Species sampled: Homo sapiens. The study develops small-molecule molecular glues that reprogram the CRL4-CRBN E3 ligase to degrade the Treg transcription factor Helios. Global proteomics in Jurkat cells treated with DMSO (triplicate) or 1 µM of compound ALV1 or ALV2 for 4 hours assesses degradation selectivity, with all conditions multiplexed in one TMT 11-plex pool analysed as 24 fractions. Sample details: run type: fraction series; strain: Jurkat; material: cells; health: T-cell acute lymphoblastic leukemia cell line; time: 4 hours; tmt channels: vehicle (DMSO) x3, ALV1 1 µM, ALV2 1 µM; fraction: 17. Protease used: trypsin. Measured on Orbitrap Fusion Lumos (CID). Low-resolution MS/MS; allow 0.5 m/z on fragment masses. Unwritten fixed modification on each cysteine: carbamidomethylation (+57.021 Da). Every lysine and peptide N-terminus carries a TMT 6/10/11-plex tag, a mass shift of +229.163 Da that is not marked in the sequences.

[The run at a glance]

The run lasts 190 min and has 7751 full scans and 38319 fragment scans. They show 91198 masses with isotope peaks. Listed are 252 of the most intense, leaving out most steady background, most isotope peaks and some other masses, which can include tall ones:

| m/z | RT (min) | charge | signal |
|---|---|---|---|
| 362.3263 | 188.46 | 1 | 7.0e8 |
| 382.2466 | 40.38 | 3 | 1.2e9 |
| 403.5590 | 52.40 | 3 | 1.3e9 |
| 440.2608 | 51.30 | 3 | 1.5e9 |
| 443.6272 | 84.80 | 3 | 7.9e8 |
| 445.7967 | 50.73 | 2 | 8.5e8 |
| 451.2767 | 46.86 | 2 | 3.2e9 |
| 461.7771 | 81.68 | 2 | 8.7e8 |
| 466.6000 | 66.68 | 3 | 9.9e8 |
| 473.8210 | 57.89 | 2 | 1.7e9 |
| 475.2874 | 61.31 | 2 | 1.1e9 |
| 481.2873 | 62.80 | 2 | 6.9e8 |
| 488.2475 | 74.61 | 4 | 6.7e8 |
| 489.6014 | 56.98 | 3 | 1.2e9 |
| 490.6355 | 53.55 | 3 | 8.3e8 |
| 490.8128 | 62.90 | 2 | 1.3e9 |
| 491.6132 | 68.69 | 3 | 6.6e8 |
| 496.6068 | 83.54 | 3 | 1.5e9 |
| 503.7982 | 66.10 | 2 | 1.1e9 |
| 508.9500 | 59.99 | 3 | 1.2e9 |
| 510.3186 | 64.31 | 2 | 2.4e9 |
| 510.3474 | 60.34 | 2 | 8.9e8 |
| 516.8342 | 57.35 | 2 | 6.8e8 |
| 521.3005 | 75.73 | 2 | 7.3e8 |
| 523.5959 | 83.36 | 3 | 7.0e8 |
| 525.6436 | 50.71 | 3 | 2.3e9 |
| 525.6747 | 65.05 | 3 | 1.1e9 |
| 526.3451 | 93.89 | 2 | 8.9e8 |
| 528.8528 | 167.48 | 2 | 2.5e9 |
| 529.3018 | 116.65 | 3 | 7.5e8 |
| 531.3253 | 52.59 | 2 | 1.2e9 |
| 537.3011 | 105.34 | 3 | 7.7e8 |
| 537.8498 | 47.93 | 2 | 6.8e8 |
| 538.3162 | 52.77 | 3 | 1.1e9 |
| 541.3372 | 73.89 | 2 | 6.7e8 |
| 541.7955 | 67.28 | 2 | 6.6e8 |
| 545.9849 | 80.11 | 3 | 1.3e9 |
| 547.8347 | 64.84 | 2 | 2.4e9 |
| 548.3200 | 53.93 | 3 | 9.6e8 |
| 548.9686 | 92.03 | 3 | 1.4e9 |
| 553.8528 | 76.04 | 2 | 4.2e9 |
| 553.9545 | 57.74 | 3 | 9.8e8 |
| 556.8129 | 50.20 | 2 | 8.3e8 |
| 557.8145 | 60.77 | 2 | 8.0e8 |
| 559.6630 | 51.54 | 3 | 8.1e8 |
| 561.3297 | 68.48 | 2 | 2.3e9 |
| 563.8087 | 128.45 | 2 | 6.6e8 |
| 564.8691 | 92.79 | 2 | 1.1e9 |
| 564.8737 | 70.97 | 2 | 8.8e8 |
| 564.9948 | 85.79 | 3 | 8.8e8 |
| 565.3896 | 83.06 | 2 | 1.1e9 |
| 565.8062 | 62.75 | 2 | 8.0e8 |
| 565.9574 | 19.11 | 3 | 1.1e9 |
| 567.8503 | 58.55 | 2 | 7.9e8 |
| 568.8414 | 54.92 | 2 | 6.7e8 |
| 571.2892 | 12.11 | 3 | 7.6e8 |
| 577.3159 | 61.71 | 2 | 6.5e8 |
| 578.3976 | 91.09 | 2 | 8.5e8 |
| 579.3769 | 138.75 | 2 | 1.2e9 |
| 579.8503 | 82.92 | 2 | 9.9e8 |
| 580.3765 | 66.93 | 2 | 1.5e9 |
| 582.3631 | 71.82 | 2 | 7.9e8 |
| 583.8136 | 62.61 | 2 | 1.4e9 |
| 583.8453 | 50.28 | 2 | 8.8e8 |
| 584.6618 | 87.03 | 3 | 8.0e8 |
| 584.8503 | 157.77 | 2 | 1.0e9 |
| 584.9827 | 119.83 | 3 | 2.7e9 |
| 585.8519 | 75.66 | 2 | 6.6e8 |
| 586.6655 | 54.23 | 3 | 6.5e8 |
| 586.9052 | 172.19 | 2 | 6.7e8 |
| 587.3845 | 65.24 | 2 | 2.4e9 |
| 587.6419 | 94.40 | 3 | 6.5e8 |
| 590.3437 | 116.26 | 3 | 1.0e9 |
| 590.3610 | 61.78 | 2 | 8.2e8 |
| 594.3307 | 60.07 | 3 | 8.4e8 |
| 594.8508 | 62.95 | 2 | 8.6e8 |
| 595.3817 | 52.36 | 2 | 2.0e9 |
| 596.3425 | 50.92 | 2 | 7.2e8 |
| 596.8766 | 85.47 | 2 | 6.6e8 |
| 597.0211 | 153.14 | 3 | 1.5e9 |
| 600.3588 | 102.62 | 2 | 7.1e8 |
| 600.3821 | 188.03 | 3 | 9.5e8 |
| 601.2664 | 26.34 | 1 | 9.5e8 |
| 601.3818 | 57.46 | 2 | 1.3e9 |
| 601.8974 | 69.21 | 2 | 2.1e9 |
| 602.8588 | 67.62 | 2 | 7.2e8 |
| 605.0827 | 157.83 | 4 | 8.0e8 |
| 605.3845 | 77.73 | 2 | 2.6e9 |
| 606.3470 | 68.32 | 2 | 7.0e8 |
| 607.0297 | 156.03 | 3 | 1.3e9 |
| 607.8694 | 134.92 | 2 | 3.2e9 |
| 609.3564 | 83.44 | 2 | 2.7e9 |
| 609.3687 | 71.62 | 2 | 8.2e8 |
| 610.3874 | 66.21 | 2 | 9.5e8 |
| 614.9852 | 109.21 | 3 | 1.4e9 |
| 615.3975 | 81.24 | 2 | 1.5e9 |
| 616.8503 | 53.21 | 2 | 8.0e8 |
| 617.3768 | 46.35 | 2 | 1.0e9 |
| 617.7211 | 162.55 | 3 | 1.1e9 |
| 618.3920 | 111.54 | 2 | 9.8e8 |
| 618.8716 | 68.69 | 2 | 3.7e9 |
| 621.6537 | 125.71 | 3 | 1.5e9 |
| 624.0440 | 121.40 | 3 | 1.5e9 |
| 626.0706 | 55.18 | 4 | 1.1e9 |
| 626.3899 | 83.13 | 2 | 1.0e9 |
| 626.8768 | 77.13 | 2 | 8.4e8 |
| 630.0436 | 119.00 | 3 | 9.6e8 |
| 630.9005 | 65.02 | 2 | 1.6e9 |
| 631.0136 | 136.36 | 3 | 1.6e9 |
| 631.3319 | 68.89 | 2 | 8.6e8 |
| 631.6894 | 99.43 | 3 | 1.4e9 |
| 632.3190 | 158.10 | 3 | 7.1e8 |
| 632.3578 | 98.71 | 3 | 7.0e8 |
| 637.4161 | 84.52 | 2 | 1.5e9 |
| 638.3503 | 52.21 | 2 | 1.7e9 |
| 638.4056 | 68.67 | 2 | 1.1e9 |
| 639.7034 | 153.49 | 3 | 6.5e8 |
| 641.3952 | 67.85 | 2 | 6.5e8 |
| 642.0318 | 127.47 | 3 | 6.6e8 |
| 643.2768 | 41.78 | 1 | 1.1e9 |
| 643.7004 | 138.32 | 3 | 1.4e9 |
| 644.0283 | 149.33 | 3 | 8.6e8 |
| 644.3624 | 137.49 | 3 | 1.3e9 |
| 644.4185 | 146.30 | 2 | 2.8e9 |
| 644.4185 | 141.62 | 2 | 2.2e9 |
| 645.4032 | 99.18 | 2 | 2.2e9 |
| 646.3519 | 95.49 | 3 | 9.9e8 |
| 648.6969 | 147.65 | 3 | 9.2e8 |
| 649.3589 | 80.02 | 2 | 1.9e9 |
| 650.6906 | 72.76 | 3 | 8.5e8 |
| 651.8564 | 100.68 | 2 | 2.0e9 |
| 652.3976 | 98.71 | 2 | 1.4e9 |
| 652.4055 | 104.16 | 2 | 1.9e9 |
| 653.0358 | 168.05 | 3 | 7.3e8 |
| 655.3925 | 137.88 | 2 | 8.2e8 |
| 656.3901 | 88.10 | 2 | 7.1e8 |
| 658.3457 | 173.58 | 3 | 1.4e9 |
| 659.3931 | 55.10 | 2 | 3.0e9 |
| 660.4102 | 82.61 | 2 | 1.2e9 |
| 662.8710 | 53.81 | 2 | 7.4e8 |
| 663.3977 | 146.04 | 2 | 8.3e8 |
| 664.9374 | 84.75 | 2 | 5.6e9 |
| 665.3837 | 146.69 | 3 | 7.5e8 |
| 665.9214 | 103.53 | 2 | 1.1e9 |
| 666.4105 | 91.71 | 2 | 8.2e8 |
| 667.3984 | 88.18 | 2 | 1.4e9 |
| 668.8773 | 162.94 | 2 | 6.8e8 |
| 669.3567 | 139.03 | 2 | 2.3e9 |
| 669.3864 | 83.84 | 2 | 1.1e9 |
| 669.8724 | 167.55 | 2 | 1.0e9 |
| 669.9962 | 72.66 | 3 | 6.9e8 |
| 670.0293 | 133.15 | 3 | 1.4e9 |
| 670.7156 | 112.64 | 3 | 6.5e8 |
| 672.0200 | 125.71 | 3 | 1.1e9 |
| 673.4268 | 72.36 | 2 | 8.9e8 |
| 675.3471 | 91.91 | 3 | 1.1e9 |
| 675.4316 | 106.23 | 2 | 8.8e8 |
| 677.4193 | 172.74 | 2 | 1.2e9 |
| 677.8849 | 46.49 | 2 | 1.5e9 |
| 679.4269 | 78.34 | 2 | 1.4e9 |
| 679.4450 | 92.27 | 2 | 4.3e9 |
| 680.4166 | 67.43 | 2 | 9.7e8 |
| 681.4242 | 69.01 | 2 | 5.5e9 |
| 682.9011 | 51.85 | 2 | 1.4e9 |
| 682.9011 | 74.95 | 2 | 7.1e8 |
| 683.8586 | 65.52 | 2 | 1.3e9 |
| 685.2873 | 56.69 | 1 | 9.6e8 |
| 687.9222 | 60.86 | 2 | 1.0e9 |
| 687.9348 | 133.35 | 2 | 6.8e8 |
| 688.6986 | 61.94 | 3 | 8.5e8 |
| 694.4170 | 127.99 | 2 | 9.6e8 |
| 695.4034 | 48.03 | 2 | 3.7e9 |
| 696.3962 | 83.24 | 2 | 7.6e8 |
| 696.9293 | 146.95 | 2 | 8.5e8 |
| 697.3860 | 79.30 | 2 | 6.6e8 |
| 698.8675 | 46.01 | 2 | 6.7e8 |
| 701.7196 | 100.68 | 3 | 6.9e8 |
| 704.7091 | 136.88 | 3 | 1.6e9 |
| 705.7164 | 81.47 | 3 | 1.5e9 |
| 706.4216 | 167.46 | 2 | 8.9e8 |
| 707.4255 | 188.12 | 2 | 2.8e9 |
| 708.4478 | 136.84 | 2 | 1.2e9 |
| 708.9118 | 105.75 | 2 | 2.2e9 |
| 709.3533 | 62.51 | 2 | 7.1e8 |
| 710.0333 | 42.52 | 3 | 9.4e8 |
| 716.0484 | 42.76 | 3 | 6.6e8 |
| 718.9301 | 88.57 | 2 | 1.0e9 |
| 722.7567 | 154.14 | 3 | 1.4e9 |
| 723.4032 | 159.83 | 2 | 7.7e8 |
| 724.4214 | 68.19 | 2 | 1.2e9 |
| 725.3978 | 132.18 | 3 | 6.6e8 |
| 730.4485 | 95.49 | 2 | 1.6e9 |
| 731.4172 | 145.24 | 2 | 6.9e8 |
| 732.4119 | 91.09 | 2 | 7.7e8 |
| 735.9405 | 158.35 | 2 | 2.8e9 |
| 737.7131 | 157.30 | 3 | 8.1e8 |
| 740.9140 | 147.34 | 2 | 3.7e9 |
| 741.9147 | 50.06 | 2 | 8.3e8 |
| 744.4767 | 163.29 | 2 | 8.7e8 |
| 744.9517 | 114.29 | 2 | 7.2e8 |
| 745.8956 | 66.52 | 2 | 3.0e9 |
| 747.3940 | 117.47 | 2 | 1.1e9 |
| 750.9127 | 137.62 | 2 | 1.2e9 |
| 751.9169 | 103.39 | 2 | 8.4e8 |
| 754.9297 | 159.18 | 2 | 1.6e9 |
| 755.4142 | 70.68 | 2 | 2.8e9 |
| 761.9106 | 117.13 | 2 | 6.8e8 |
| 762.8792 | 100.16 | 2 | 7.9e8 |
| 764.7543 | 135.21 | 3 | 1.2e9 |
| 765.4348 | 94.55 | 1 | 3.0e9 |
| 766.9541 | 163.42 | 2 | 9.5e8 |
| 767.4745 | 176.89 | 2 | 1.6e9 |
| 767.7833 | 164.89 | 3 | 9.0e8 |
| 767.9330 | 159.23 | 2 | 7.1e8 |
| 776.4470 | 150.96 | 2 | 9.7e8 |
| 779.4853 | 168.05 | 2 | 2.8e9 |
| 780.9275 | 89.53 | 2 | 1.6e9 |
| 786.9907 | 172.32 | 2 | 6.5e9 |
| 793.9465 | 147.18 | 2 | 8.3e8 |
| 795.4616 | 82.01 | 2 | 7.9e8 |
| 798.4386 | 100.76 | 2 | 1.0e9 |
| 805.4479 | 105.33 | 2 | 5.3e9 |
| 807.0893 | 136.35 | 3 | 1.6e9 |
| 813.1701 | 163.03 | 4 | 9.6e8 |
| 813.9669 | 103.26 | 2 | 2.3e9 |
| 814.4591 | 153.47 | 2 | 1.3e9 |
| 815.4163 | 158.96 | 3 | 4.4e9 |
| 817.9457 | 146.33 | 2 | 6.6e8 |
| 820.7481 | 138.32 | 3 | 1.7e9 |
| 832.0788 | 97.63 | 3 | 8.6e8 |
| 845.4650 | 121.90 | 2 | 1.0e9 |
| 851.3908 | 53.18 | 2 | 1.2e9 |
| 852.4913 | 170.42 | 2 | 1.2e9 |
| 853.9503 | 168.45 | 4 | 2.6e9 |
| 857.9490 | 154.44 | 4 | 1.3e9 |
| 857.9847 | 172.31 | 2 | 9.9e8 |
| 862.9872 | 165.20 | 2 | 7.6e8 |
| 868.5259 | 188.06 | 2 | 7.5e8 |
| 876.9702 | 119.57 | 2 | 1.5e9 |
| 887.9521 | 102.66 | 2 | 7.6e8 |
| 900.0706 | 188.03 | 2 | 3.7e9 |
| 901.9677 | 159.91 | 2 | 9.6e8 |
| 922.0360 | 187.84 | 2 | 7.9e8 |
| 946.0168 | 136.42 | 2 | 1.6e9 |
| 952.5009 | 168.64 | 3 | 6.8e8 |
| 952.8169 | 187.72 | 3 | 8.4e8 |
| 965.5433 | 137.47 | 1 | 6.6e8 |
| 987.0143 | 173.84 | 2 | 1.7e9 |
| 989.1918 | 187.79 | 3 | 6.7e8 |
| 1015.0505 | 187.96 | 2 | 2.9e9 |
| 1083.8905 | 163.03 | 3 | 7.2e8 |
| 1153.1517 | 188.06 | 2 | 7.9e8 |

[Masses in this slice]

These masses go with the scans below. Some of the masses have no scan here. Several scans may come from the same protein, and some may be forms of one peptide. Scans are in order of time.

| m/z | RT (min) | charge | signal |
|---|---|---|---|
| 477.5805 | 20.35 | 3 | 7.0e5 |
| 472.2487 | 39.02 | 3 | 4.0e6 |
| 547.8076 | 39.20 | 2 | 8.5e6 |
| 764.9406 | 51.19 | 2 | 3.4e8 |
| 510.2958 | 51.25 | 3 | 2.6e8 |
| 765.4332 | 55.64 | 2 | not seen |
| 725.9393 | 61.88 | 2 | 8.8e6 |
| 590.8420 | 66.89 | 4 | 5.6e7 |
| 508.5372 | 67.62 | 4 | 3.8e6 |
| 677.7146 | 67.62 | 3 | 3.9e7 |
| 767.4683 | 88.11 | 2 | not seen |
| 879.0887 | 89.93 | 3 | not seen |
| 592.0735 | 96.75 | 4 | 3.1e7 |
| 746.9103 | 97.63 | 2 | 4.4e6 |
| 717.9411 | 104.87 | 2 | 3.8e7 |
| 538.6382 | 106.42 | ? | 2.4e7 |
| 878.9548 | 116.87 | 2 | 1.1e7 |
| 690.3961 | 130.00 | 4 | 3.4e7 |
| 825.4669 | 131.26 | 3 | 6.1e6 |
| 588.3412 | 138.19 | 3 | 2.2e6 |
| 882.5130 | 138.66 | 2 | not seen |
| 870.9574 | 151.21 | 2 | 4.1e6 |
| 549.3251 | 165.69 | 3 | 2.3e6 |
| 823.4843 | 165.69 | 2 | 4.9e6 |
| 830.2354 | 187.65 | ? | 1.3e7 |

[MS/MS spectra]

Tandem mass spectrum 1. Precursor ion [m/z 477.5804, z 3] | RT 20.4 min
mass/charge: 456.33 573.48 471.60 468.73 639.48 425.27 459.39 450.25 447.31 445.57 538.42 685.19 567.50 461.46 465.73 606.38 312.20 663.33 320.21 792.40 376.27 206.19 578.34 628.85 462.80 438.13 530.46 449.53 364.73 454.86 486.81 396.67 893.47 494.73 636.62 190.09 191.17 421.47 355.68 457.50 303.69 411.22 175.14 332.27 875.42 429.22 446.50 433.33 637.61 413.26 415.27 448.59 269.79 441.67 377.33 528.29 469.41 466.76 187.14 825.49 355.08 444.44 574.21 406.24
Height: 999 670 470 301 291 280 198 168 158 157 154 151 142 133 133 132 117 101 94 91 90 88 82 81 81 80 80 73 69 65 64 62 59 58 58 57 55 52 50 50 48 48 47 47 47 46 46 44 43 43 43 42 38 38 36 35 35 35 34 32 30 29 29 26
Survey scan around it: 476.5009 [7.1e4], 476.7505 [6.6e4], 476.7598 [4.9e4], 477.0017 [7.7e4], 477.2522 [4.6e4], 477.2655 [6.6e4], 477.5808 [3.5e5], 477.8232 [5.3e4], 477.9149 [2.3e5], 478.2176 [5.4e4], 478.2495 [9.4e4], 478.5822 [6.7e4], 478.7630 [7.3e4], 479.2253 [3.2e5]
Top hit: NDM[Oxidation]GETLLHR
Confidence: 99%
Protein: Tonsoku-like protein (TONSL, Q96HA7)
Explained peaks: 175.14 -> y1; 312.20 -> y2; 425.27 -> y3; 538.42 -> y4; 639.48 -> y5; 320.21 -> y5 2+; 825.49 -> y7; 413.26 -> y7 2+; 486.81 -> y8 2+; 459.39 -> b2; 606.38 -> b3; 663.33 -> b4; 792.40 -> b5; 893.47 -> b6; 447.31 -> b6 2+; 628.85 -> b9 2+; 875.42 -> b6-H2O; 578.34 -> a3; 471.60 -> prec-H2O 3+

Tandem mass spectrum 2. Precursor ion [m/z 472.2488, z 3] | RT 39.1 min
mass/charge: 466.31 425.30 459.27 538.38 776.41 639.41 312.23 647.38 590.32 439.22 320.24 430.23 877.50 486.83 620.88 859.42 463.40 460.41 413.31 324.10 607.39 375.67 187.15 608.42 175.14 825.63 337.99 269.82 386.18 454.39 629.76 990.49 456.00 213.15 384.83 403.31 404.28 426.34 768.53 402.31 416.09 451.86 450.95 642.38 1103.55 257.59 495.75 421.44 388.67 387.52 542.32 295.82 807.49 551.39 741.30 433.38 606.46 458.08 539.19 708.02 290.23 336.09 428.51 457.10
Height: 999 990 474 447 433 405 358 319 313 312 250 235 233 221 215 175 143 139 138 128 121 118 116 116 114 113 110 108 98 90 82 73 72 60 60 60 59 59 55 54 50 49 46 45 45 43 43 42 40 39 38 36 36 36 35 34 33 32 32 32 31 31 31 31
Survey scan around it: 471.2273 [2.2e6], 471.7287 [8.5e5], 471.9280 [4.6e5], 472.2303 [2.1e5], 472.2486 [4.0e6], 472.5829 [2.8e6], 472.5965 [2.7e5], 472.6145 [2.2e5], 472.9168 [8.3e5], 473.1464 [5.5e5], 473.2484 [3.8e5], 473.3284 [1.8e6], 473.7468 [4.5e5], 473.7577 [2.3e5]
Relative to scan 1, the neutral mass is about 15.99 Da lighter. Shared peaks include that scan's y1, y2, y3, y4, y5, y5 2+, y7 and y7 2+. Moved by the same mass, divided by the ion's charge: that scan's b3 to 590.32, b4 to 647.38, b5 to 776.41, b6 to 877.50, b6 2+ to 439.22.
Top hit: NDMGETLLHR
Confidence: 99%
Protein: Tonsoku-like protein (TONSL, Q96HA7)
Explained peaks: 175.14 -> y1; 312.23 -> y2; 425.30 -> y3; 538.38 -> y4; 269.82 -> y4 2+; 639.41 -> y5; 320.24 -> y5 2+; 768.53 -> y6; 384.83 -> y6 2+; 825.63 -> y7; 413.31 -> y7 2+; 459.27 -> b2; 590.32 -> b3; 647.38 -> b4; 776.41 -> b5; 388.67 -> b5 2+; 877.50 -> b6; 439.22 -> b6 2+; 990.49 -> b7; 495.75 -> b7 2+; 1103.55 -> b8; 620.88 -> b9 2+; 807.49 -> y7-H2O; 859.42 -> b6-H2O; 430.23 -> b6-H2O 2+; 486.83 -> b7-H2O 2+; 466.31 -> prec-H2O 3+; 426.34 -> y3 iso1; 460.41 -> b2 iso1; 539.19 -> y4 iso1

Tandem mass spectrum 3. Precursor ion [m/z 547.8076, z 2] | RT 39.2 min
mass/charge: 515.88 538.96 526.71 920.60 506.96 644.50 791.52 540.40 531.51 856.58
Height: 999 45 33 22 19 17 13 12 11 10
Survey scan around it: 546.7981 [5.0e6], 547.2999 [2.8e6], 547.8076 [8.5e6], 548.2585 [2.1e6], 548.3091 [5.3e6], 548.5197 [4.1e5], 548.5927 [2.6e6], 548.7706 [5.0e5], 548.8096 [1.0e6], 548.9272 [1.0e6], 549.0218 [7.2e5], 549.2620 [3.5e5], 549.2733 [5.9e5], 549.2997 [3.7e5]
Top hit: TSLLM[Oxidation]ER
Confidence: 90%
Protein: Tubulin alpha-1A chain (TUBA1A, Q71U36) (or a close relative)
Explained peaks: 644.50 -> b4; 791.52 -> b5; 920.60 -> b6; 538.96 -> prec-H2O 2+

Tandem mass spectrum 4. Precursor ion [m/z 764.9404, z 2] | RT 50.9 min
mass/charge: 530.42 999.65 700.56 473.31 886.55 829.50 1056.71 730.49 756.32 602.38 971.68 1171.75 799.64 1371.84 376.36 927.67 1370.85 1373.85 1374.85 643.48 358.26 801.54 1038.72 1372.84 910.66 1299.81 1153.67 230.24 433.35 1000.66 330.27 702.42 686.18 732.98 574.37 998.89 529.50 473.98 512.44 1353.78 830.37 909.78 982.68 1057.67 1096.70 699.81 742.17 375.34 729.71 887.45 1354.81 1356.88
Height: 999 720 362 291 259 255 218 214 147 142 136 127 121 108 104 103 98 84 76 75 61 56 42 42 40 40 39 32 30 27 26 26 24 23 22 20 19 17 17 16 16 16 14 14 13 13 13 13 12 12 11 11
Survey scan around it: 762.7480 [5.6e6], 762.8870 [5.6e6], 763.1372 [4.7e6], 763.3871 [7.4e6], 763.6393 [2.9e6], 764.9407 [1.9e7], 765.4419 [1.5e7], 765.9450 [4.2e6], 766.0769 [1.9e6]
Top hit: QDEQVGLPGK
Confidence: 99%
Protein: DNA topoisomerase 2-alpha (TOP2A, P11388)
Explained peaks: 376.36 -> y1; 433.35 -> y2; 530.42 -> y3; 643.48 -> y4; 700.56 -> y5; 799.64 -> y6; 927.67 -> y7; 1056.71 -> y8; 1171.75 -> y9; 358.26 -> b1; 473.31 -> b2; 602.38 -> b3; 730.49 -> b4; 829.50 -> b5; 886.55 -> b6; 999.65 -> b7; 1096.70 -> b8; 1153.67 -> b9; 512.44 -> y3-H2O; 910.66 -> y7-NH3; 1038.72 -> y8-H2O; 330.27 -> a1; 574.37 -> a3; 702.42 -> a4; 801.54 -> a5; 971.68 -> a7; 756.32 -> prec-H2O 2+; 830.37 -> b5 iso1; 887.45 -> b6 iso1; 1000.66 -> b7 iso1; 1057.67 -> y8 iso1

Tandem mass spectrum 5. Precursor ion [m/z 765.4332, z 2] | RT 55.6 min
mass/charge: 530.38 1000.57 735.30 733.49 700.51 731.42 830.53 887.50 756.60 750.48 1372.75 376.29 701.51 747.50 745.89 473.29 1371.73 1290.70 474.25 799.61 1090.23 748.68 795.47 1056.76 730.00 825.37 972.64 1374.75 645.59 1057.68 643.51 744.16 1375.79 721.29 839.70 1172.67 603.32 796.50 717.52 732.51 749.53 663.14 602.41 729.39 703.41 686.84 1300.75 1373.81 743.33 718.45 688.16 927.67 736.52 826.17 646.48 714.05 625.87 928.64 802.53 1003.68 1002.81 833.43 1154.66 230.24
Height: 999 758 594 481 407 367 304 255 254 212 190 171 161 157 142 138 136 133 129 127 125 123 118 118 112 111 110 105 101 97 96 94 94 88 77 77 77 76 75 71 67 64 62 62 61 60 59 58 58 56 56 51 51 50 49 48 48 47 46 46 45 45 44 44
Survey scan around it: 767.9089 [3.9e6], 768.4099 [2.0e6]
Against scan 4, this peptide measures about 0.99 Da heavier. Shared peaks include scan 4's b2, b3, y1, y3, y4, y5 and y6.
Top hit: QDEQ[Deamidated]VGLPGK
Confidence: 70%
Lower-ranked matches: Q[Deamidated]DEQVGLPGK - 25%
Protein: DNA topoisomerase 2-alpha (TOP2A, P11388)
Explained peaks (first sequence): 376.29 -> y1; 530.38 -> y3; 643.51 -> y4; 700.51 -> y5; 799.61 -> y6; 1057.68 -> y8; 1172.67 -> y9; 473.29 -> b2; 602.41 -> b3; 731.42 -> b4; 830.53 -> b5; 887.50 -> b6; 1000.57 -> b7; 703.41 -> a4; 802.53 -> a5; 756.60 -> prec-H2O 2+; 701.51 -> y5 iso1; 732.51 -> b4 iso1

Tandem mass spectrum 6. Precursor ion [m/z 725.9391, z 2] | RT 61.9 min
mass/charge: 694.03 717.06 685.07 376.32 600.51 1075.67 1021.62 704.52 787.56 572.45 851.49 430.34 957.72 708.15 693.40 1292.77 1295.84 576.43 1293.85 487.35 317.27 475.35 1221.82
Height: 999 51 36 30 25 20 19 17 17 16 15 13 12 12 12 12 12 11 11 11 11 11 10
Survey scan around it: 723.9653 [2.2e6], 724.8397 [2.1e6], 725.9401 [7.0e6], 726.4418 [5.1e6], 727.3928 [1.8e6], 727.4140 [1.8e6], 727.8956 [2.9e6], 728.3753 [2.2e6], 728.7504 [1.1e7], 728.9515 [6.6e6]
Top hit: SLGIM[Oxidation]QTVK
Confidence: 90%
Protein: Condensin-2 complex subunit G2 (NCAPG2, Q86XI2)
Explained peaks: 376.32 -> y1; 475.35 -> y2; 576.43 -> y3; 317.27 -> b1; 430.34 -> b2; 487.35 -> b3; 600.51 -> b4; 1075.67 -> b8; 717.06 -> prec-H2O 2+

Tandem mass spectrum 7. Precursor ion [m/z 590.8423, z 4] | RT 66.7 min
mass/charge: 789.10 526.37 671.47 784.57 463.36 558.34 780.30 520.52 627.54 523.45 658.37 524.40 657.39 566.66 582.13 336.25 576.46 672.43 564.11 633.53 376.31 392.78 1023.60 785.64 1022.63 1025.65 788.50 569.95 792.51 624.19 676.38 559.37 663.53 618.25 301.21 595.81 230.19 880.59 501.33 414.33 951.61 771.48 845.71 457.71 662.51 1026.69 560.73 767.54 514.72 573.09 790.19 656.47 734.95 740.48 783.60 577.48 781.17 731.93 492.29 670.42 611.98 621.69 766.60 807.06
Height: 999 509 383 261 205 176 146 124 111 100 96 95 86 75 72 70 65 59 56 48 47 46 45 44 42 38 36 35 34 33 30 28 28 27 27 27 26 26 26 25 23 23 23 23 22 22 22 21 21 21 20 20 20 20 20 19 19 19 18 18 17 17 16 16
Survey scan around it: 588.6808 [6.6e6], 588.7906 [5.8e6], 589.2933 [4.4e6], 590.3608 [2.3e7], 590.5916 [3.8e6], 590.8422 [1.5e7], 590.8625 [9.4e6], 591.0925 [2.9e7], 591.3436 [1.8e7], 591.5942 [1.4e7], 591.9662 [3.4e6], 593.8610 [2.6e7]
Top hit: VTQLLPQNVHSHNSISK
Confidence: 99%
Protein: Transcription termination factor 2 (TTF2, Q9UNY4)
Explained peaks: 376.31 -> y1; 463.36 -> y2; 576.46 -> y3; 663.53 -> y4; 501.33 -> y7 2+; 569.95 -> y8 2+; 676.38 -> y10 2+; 789.10 -> y12 2+; 526.37 -> y12 3+; 845.71 -> y13 2+; 558.34 -> b3; 671.47 -> b4; 784.57 -> b5; 792.51 -> b12 2+; 520.52 -> y12-H2O 3+; 767.54 -> b5-NH3; 301.21 -> a1; 780.30 -> y12-H2O 2+ or y12-NH3 2+; 577.48 -> y3 iso1; 672.43 -> b4 iso1; 785.64 -> b5 iso1

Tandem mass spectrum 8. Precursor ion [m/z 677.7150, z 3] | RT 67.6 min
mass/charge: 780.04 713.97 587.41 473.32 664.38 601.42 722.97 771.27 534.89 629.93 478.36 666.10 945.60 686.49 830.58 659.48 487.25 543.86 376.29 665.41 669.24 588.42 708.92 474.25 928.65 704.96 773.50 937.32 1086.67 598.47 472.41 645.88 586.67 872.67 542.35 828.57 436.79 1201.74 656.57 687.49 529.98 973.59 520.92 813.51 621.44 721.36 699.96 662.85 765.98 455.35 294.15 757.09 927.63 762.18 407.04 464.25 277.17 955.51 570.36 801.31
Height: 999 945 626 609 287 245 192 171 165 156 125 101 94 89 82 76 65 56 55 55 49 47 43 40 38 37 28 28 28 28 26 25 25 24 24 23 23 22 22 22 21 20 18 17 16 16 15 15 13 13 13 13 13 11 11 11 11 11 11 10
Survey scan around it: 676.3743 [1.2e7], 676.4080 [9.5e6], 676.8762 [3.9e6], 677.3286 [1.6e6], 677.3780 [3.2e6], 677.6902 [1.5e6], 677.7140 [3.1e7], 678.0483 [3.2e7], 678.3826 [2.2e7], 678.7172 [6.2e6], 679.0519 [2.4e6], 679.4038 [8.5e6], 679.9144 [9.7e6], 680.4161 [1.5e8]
Top hit: HGLTYATIDGSVNPK
Confidence: 99%
Protein: Transcription termination factor 2 (TTF2, Q9UNY4)
Explained peaks: 376.29 -> y1; 473.32 -> y2; 587.41 -> y3; 686.49 -> y4; 773.50 -> y5; 830.58 -> y6; 945.60 -> y7; 529.98 -> y8 2+; 872.67 -> b6; 436.79 -> b6 2+; 973.59 -> b7; 487.25 -> b7 2+; 1086.67 -> b8; 543.86 -> b8 2+; 1201.74 -> b9; 601.42 -> b9 2+; 629.93 -> b10 2+; 722.97 -> b12 2+; 780.04 -> b13 2+; 828.57 -> b14 2+; 478.36 -> b7-H2O 2+; 534.89 -> b8-H2O 2+; 664.38 -> b11-H2O 2+; 713.97 -> b12-H2O 2+; 771.27 -> b13-H2O 2+ or b13-NH3 2+; 474.25 -> y2 iso1; 588.42 -> y3 iso1; 687.49 -> y4 iso1

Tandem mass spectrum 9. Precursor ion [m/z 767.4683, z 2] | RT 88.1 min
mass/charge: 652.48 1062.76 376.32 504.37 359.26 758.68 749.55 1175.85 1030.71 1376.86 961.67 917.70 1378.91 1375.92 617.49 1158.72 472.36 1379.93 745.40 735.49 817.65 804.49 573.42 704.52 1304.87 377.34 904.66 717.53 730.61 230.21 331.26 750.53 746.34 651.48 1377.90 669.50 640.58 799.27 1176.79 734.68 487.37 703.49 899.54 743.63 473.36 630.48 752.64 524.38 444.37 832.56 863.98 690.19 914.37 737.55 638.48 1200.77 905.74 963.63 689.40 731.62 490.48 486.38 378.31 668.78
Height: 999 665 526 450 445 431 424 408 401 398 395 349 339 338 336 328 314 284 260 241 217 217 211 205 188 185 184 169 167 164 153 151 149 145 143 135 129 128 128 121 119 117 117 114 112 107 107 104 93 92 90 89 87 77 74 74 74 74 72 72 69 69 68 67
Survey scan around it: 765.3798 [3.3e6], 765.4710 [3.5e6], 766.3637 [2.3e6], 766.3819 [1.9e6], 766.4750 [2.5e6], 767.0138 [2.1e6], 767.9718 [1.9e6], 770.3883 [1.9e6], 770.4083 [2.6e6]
Top hit: EITGSSLIQK
Confidence: 99%
Protein: Condensin-2 complex subunit G2 (NCAPG2, Q86XI2)
Explained peaks: 376.32 -> y1; 504.37 -> y2; 617.49 -> y3; 730.61 -> y4; 817.65 -> y5; 904.66 -> y6; 961.67 -> y7; 1062.76 -> y8; 1175.85 -> y9; 359.26 -> b1; 472.36 -> b2; 573.42 -> b3; 630.48 -> b4; 717.53 -> b5; 804.49 -> b6; 917.70 -> b7; 1030.71 -> b8; 1158.72 -> b9; 486.38 -> y2-H2O; 487.37 -> y2-NH3; 899.54 -> b7-H2O; 331.26 -> a1; 444.37 -> a2; 689.40 -> a5; 758.68 -> prec-H2O 2+; 377.34 -> y1 iso1; 473.36 -> b2 iso1; 731.62 -> y4 iso1; 905.74 -> y6 iso1; 1176.79 -> y9 iso1

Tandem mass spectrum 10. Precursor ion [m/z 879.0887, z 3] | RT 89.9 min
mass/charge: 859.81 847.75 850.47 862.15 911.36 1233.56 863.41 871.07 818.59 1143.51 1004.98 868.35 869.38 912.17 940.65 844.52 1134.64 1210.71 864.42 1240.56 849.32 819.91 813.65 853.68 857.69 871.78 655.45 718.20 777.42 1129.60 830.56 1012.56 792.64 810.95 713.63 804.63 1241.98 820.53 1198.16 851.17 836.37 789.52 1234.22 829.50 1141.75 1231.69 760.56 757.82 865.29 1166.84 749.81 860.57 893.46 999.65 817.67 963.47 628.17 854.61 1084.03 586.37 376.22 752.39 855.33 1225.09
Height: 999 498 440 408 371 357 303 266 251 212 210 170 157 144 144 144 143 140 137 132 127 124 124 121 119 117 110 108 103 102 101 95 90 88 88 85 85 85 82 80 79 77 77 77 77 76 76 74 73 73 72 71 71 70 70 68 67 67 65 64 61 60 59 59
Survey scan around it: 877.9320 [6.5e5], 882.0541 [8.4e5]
Top hit: no reliable match

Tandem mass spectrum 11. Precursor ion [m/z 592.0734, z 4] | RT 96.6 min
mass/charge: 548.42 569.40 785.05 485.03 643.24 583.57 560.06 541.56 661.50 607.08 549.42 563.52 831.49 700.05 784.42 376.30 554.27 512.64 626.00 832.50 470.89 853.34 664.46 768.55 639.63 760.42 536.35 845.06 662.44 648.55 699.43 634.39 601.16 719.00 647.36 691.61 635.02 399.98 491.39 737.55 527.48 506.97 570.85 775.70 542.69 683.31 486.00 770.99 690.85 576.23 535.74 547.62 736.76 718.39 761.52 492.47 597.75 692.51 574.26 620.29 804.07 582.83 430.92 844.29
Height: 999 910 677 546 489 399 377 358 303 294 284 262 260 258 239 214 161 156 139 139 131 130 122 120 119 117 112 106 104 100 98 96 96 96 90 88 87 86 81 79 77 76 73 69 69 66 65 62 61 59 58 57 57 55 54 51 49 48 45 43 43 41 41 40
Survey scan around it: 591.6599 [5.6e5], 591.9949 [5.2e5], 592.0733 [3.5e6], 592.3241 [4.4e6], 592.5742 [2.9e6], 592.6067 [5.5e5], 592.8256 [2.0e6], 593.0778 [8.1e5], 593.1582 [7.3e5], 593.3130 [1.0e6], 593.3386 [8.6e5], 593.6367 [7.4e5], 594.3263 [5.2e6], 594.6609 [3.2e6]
Top hit: EGCALAHLTLSANHLGDK
Confidence: 99%
Protein: Tonsoku-like protein (TONSL, Q96HA7)
Explained peaks: 376.30 -> y1; 491.39 -> y2; 548.42 -> y3; 661.50 -> y4; 399.98 -> y5 2+; 643.24 -> y10 2+; 699.43 -> y11 2+; 512.64 -> y12 3+; 576.23 -> b3; 647.36 -> b4; 760.42 -> b5; 831.49 -> b6; 485.03 -> b7 2+; 541.56 -> b8 2+; 648.55 -> b10 2+; 784.42 -> b13 2+; 853.34 -> b14 2+; 569.40 -> b14 3+; 639.63 -> b10-H2O 2+; 549.42 -> y3 iso1; 662.44 -> y4 iso1; 761.52 -> b5 iso1; 832.50 -> b6 iso1

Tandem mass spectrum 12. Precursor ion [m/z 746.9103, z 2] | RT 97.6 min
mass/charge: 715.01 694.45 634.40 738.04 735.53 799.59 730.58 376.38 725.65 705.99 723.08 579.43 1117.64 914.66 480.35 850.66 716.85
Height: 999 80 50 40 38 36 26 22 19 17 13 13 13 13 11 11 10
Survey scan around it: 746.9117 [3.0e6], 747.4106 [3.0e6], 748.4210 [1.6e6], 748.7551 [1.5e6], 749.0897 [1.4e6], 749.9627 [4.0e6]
Top hit: SYVDM[Oxidation]YLK
Confidence: 90%
Protein: DNA topoisomerase 2-alpha (TOP2A, P11388)
Explained peaks: 376.38 -> y1; 799.59 -> y4; 480.35 -> b2; 579.43 -> b3; 694.45 -> b4; 1117.64 -> b7; 634.40 -> y3-H2O; 738.04 -> prec-H2O 2+

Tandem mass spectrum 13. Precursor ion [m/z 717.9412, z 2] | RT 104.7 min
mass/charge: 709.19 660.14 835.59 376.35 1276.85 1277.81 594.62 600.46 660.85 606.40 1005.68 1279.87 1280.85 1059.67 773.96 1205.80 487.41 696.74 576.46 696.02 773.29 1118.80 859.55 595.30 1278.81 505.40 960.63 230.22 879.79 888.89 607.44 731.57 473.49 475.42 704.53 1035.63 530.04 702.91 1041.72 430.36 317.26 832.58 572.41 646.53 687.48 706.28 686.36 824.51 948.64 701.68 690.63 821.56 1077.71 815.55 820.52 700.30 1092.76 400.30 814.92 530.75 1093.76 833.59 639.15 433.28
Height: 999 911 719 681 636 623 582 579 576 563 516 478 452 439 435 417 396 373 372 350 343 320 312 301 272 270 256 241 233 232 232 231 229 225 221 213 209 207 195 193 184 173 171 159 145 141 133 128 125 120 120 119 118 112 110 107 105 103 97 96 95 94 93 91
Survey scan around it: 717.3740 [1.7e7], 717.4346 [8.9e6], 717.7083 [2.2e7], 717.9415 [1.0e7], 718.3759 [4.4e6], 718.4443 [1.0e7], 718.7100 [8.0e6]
Relative to scan 6, this peptide measures about 16.00 Da lighter. Shared peaks include that scan's b1, b2, b3, b4, y1, y2 and y3. Shifted by that mass: scan 6's b8 to 1059.67.
Top hit: SLGIMQTVK
Confidence: 99%
Protein: Condensin-2 complex subunit G2 (NCAPG2, Q86XI2)
Explained peaks: 376.35 -> y1; 475.42 -> y2; 576.46 -> y3; 704.53 -> y4; 835.59 -> y5; 948.64 -> y6; 1005.68 -> y7; 1118.80 -> y8; 317.26 -> b1; 430.36 -> b2; 487.41 -> b3; 600.46 -> b4; 731.57 -> b5; 859.55 -> b6; 960.63 -> b7; 1059.67 -> b8; 687.48 -> y4-NH3; 1041.72 -> b8-H2O; 709.19 -> prec-H2O 2+

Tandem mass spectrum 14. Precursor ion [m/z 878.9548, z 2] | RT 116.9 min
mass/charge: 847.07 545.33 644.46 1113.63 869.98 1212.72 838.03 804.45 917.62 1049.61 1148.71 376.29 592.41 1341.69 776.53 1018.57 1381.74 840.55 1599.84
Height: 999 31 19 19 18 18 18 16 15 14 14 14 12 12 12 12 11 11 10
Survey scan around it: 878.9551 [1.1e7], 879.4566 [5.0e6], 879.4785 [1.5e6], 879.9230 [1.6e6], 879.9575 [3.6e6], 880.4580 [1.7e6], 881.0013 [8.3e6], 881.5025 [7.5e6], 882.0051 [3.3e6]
Top hit: WEVCLTM[Oxidation]SEK
Confidence: 90%
Protein: DNA topoisomerase 2-alpha (TOP2A, P11388)
Explained peaks: 592.41 -> y3; 545.33 -> b2; 644.46 -> b3; 804.45 -> b4; 917.62 -> b5; 1018.57 -> b6; 1381.74 -> b9

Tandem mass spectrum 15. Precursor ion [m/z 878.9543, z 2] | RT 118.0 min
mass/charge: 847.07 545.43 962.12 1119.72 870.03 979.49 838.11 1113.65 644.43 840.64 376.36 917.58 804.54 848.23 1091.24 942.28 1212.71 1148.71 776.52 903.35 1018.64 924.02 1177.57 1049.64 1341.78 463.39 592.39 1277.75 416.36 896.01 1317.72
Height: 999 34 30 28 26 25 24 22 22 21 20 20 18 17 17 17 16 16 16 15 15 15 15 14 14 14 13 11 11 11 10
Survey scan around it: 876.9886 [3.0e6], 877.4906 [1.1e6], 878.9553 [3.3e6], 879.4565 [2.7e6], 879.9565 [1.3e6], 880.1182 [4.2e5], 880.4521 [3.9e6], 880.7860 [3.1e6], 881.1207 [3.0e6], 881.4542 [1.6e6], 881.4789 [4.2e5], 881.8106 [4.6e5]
Same precursor as scan 14. Shared peaks include scan 14's b2, b3, b4, b5 and b6.
Top hit: WEVCLTM[Oxidation]SEK
Confidence: 90%
Protein: DNA topoisomerase 2-alpha (TOP2A, P11388)
Explained peaks: 376.36 -> y1; 840.64 -> y5; 1113.65 -> y7; 416.36 -> b1; 545.43 -> b2; 644.43 -> b3; 804.54 -> b4; 917.58 -> b5; 1018.64 -> b6; 870.03 -> prec-H2O 2+

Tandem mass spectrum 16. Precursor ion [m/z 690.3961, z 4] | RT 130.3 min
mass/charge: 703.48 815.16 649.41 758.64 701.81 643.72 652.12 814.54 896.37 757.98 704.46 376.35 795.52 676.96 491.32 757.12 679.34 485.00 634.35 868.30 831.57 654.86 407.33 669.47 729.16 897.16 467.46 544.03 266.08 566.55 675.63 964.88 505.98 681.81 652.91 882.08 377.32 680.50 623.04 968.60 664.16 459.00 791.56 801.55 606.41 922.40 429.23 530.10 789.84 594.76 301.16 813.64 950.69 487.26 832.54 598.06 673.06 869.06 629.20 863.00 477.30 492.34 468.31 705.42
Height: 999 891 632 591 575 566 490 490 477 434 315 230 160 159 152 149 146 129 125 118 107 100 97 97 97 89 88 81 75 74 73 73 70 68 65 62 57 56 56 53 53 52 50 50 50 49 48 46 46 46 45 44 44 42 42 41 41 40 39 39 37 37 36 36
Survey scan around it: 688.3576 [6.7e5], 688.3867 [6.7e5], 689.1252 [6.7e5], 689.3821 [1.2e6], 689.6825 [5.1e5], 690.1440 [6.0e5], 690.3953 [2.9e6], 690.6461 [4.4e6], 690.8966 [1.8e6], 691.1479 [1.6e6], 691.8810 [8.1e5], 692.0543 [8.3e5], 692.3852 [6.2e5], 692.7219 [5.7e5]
Top hit: KVTEGLTDVILYHQPDDK
Confidence: 99%
Protein: Heterogeneous nuclear ribonucleoprotein Q (SYNCRIP, O60506)
Explained peaks: 376.35 -> y1; 491.32 -> y2; 606.41 -> y3; 703.48 -> y4; 831.57 -> y5; 968.60 -> y6; 485.00 -> y6 2+; 679.34 -> y9 2+; 729.16 -> y10 2+; 544.03 -> b6 2+; 652.12 -> b8 2+; 701.81 -> b9 2+; 757.98 -> b10 2+; 814.54 -> b11 2+; 896.37 -> b12 2+; 964.88 -> b13 2+; 643.72 -> b13 3+; 757.12 -> b16 3+; 795.52 -> b17 3+; 669.47 -> b2-NH3; 377.32 -> y1 iso1; 492.34 -> y2 iso1; 704.46 -> y4 iso1; 832.54 -> y5 iso1

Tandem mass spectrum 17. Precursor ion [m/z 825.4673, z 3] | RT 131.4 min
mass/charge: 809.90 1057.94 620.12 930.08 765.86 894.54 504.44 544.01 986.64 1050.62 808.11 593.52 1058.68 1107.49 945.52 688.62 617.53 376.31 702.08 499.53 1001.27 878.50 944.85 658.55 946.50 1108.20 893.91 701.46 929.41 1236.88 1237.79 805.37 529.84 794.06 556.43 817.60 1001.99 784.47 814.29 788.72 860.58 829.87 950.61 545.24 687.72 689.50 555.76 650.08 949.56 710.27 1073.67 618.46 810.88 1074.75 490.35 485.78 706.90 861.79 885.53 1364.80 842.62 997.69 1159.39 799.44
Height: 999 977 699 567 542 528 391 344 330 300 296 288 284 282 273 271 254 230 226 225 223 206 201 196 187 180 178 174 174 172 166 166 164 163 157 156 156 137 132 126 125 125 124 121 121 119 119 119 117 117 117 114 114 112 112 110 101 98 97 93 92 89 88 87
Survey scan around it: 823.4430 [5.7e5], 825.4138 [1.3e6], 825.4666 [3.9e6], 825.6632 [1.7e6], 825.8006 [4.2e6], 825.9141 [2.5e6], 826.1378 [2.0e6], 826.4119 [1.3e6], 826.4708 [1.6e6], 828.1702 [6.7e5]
Top hit: MAIITTHLQYQQEAIQK
Confidence: 99%
Protein: BLOC-1-related complex subunit 7 (BORCS7, Q96B45)
Explained peaks: 376.31 -> y1; 504.44 -> y2; 617.53 -> y3; 688.62 -> y4; 817.60 -> y5; 945.52 -> y6; 1073.67 -> y7; 1236.88 -> y8; 1364.80 -> y9; 808.11 -> y11 2+; 1057.94 -> y16 2+; 658.55 -> b4; 860.58 -> b6; 997.69 -> b7; 499.53 -> b7 2+; 620.12 -> b9 2+; 701.46 -> b10 2+; 765.86 -> b11 2+; 829.87 -> b12 2+; 842.62 -> b6-H2O; 618.46 -> y3 iso1; 689.50 -> y4 iso1; 946.50 -> y6 iso1; 1237.79 -> y8 iso1

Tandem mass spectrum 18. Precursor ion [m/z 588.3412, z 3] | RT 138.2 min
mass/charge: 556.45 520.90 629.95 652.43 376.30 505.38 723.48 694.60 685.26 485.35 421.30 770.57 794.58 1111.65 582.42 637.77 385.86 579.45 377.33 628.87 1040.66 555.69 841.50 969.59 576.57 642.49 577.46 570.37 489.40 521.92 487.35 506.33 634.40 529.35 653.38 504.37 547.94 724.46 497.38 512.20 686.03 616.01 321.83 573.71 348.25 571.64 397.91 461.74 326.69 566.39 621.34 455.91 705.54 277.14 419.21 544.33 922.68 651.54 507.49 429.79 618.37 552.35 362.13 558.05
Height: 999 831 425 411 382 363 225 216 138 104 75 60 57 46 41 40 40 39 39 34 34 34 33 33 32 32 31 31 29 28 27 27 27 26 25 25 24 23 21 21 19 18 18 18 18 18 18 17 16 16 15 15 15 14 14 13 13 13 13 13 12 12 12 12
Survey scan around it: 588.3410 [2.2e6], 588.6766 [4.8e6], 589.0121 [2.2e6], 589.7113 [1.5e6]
Top hit: DALLQAQAAFEK
Confidence: 99%
Protein: Tonsoku-like protein (TONSL, Q96HA7)
Explained peaks: 376.30 -> y1; 505.38 -> y2; 652.43 -> y3; 723.48 -> y4; 794.58 -> y5; 497.38 -> y7 2+; 529.35 -> b3; 642.49 -> b4; 770.57 -> b5; 841.50 -> b6; 421.30 -> b6 2+; 969.59 -> b7; 485.35 -> b7 2+; 1040.66 -> b8; 520.90 -> b8 2+; 1111.65 -> b9; 556.45 -> b9 2+; 629.95 -> b10 2+; 694.60 -> b11 2+; 487.35 -> y2-H2O; 634.40 -> y3-H2O; 685.26 -> b11-H2O 2+; 377.33 -> y1 iso1; 506.33 -> y2 iso1; 653.38 -> y3 iso1; 724.46 -> y4 iso1

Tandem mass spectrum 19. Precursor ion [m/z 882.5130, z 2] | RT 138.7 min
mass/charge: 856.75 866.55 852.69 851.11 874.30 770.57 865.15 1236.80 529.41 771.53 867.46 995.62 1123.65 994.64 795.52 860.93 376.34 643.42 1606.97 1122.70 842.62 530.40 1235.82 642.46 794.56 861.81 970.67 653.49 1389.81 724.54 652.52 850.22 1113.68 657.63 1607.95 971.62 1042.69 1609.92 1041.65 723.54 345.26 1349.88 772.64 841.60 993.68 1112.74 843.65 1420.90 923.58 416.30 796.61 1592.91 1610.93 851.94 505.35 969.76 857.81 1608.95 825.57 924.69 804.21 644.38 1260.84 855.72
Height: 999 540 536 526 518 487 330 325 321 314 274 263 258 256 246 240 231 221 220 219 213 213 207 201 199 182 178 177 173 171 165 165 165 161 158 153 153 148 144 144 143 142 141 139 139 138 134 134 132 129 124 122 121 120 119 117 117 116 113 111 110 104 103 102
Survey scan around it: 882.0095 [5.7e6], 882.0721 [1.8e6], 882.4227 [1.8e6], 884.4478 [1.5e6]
Compared with scan 18, the neutral mass is about 1.01 Da heavier. Shared peaks include that scan's b4, b5, b6, y1, y2, y3, y4 and y5.
Top hit: DALLQAQ[Deamidated]AAFEK
Confidence: 80%
Lower-ranked matches: DALLQ[Deamidated]AQAAFEK - 5%
Protein: Tonsoku-like protein (TONSL, Q96HA7)
Explained peaks (first sequence): 376.34 -> y1; 505.35 -> y2; 652.52 -> y3; 723.54 -> y4; 794.56 -> y5; 923.58 -> y6; 994.64 -> y7; 1122.70 -> y8; 1235.82 -> y9; 345.26 -> b1; 416.30 -> b2; 529.41 -> b3; 642.46 -> b4; 770.57 -> b5; 841.60 -> b6; 970.67 -> b7; 1041.65 -> b8; 1112.74 -> b9; 771.53 -> b5 iso1

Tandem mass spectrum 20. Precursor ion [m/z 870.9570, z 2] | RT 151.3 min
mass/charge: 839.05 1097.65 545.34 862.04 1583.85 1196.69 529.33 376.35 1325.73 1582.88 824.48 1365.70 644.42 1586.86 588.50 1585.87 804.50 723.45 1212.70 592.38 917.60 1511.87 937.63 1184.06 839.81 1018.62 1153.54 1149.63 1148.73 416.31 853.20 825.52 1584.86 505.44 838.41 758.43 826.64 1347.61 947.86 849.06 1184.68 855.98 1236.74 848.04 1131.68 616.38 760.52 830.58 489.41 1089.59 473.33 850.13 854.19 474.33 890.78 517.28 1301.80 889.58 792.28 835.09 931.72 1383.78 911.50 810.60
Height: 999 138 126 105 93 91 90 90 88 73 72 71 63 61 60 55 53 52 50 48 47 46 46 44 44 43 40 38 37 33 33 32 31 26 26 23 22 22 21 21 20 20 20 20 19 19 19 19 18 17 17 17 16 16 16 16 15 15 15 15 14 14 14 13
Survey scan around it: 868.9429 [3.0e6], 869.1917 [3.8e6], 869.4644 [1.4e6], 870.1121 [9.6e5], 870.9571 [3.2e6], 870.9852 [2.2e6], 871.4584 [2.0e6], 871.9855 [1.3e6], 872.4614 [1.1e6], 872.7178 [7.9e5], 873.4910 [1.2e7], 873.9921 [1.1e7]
Compared with scan 15, the neutral mass is about 15.99 Da lighter. Recurring here: scan 15's b1, b2, b3, b4, b5, b6 and y1. Shifted by that mass: scan 15's y5 to 824.48, y7 to 1097.65.
Top hit: WEVCLTMSEK
Confidence: 99%
Protein: DNA topoisomerase 2-alpha (TOP2A, P11388)
Explained peaks: 376.35 -> y1; 505.44 -> y2; 592.38 -> y3; 723.45 -> y4; 824.48 -> y5; 937.63 -> y6; 1097.65 -> y7; 1196.69 -> y8; 1325.73 -> y9; 416.31 -> b1; 545.34 -> b2; 644.42 -> b3; 804.50 -> b4; 917.60 -> b5; 1018.62 -> b6; 1149.63 -> b7; 1365.70 -> b9; 1347.61 -> b9-H2O; 616.38 -> a3; 862.04 -> prec-H2O 2+; 825.52 -> y5 iso1

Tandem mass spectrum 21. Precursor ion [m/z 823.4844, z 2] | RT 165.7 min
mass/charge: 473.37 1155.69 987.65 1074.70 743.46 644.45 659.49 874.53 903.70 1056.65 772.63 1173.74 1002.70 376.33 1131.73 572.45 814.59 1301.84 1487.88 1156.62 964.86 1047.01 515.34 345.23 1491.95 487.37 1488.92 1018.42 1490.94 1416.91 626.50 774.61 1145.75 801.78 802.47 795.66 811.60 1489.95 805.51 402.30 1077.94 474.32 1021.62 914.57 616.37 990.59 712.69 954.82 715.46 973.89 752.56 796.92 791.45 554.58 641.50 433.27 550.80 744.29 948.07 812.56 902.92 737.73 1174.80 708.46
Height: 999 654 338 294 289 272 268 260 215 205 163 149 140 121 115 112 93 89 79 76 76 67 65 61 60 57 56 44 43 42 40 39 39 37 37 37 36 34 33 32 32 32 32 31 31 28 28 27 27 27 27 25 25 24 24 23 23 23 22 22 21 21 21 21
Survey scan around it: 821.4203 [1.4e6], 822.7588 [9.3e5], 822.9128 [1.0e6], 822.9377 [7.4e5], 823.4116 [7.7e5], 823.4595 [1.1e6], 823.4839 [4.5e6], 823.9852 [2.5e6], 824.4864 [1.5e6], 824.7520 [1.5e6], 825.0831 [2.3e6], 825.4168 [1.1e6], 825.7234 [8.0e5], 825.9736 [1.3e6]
Top hit: DGLEVMLSVPK
Confidence: 99%
Protein: Triple functional domain protein (TRIO, O75962) (or a close relative)
Explained peaks: 376.33 -> y1; 473.37 -> y2; 572.45 -> y3; 659.49 -> y4; 772.63 -> y5; 903.70 -> y6; 1002.70 -> y7; 1131.73 -> y8; 1301.84 -> y10; 345.23 -> b1; 402.30 -> b2; 515.34 -> b3; 644.45 -> b4; 743.46 -> b5; 874.53 -> b6; 987.65 -> b7; 1074.70 -> b8; 1173.74 -> b9; 641.50 -> y4-H2O; 626.50 -> b4-H2O; 1056.65 -> b8-H2O; 1155.69 -> b9-H2O; 487.37 -> a3; 616.37 -> a4; 715.46 -> a5; 1145.75 -> a9; 814.59 -> prec-H2O 2+; 474.32 -> y2 iso1; 744.29 -> b5 iso1; 1156.62 -> b9-H2O iso1; 1174.80 -> b9 iso1

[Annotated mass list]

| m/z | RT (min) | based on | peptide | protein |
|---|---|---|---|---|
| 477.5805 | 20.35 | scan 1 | NDM[Oxidation]GETLLHR | TONSL |
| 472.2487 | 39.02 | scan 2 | NDMGETLLHR | TONSL |
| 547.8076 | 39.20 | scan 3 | TSLLM[Oxidation]ER | TUBA1A (or a close relative) |
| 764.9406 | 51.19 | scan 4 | QDEQVGLPGK | TOP2A |
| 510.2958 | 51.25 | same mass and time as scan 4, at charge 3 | QDEQVGLPGK | TOP2A |
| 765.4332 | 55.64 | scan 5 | QDEQ[Deamidated]VGLPGK (site uncertain) | TOP2A |
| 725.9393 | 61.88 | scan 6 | SLGIM[Oxidation]QTVK | NCAPG2 |
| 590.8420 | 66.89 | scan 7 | VTQLLPQNVHSHNSISK | TTF2 |
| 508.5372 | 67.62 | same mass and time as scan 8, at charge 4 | HGLTYATIDGSVNPK | TTF2 |
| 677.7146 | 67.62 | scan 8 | HGLTYATIDGSVNPK | TTF2 |
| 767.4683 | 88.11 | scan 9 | EITGSSLIQK | NCAPG2 |
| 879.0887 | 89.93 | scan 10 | not assigned | - |
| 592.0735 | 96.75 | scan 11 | EGCALAHLTLSANHLGDK | TONSL |
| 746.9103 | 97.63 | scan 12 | SYVDM[Oxidation]YLK | TOP2A |
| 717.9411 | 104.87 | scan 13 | SLGIMQTVK | NCAPG2 |
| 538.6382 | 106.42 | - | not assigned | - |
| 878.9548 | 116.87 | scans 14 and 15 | WEVCLTM[Oxidation]SEK | TOP2A |
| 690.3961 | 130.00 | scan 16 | KVTEGLTDVILYHQPDDK | SYNCRIP |
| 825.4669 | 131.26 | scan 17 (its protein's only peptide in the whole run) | MAIITTHLQYQQEAIQK | BORCS7 (rests on one peptide) |
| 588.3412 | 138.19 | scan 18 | DALLQAQAAFEK | TONSL |
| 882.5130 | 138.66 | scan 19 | DALLQAQ[Deamidated]AAFEK (uncertain) | TONSL |
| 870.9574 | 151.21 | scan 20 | WEVCLTMSEK | TOP2A |
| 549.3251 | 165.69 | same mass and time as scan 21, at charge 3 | DGLEVMLSVPK | TRIO (or a close relative) |
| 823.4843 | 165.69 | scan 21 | DGLEVMLSVPK | TRIO (or a close relative) |
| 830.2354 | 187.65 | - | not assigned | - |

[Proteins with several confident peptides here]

- Scans 1, 2, 11, 18 and 19: 3 peptides of Tonsoku-like protein (TONSL, Q96HA7). These scans cover residues 128-139, 526-535 and 1246-1263 of its 1378 residues.
- Scans 4, 5, 12, 14, 15 and 20: 3 peptides of DNA topoisomerase 2-alpha (TOP2A, P11388). These scans cover residues 269-276, 297-306 and 1187-1196 of its 1531 residues.
- Scans 6, 9 and 13: 2 peptides of Condensin-2 complex subunit G2 (NCAPG2, Q86XI2). These scans cover residues 909-917 and 931-940 of its 1143 residues.
- Scans 7 and 8: 2 peptides of Transcription termination factor 2 (TTF2, Q9UNY4). These scans cover residues 258-274 and 1032-1046 of its 1162 residues.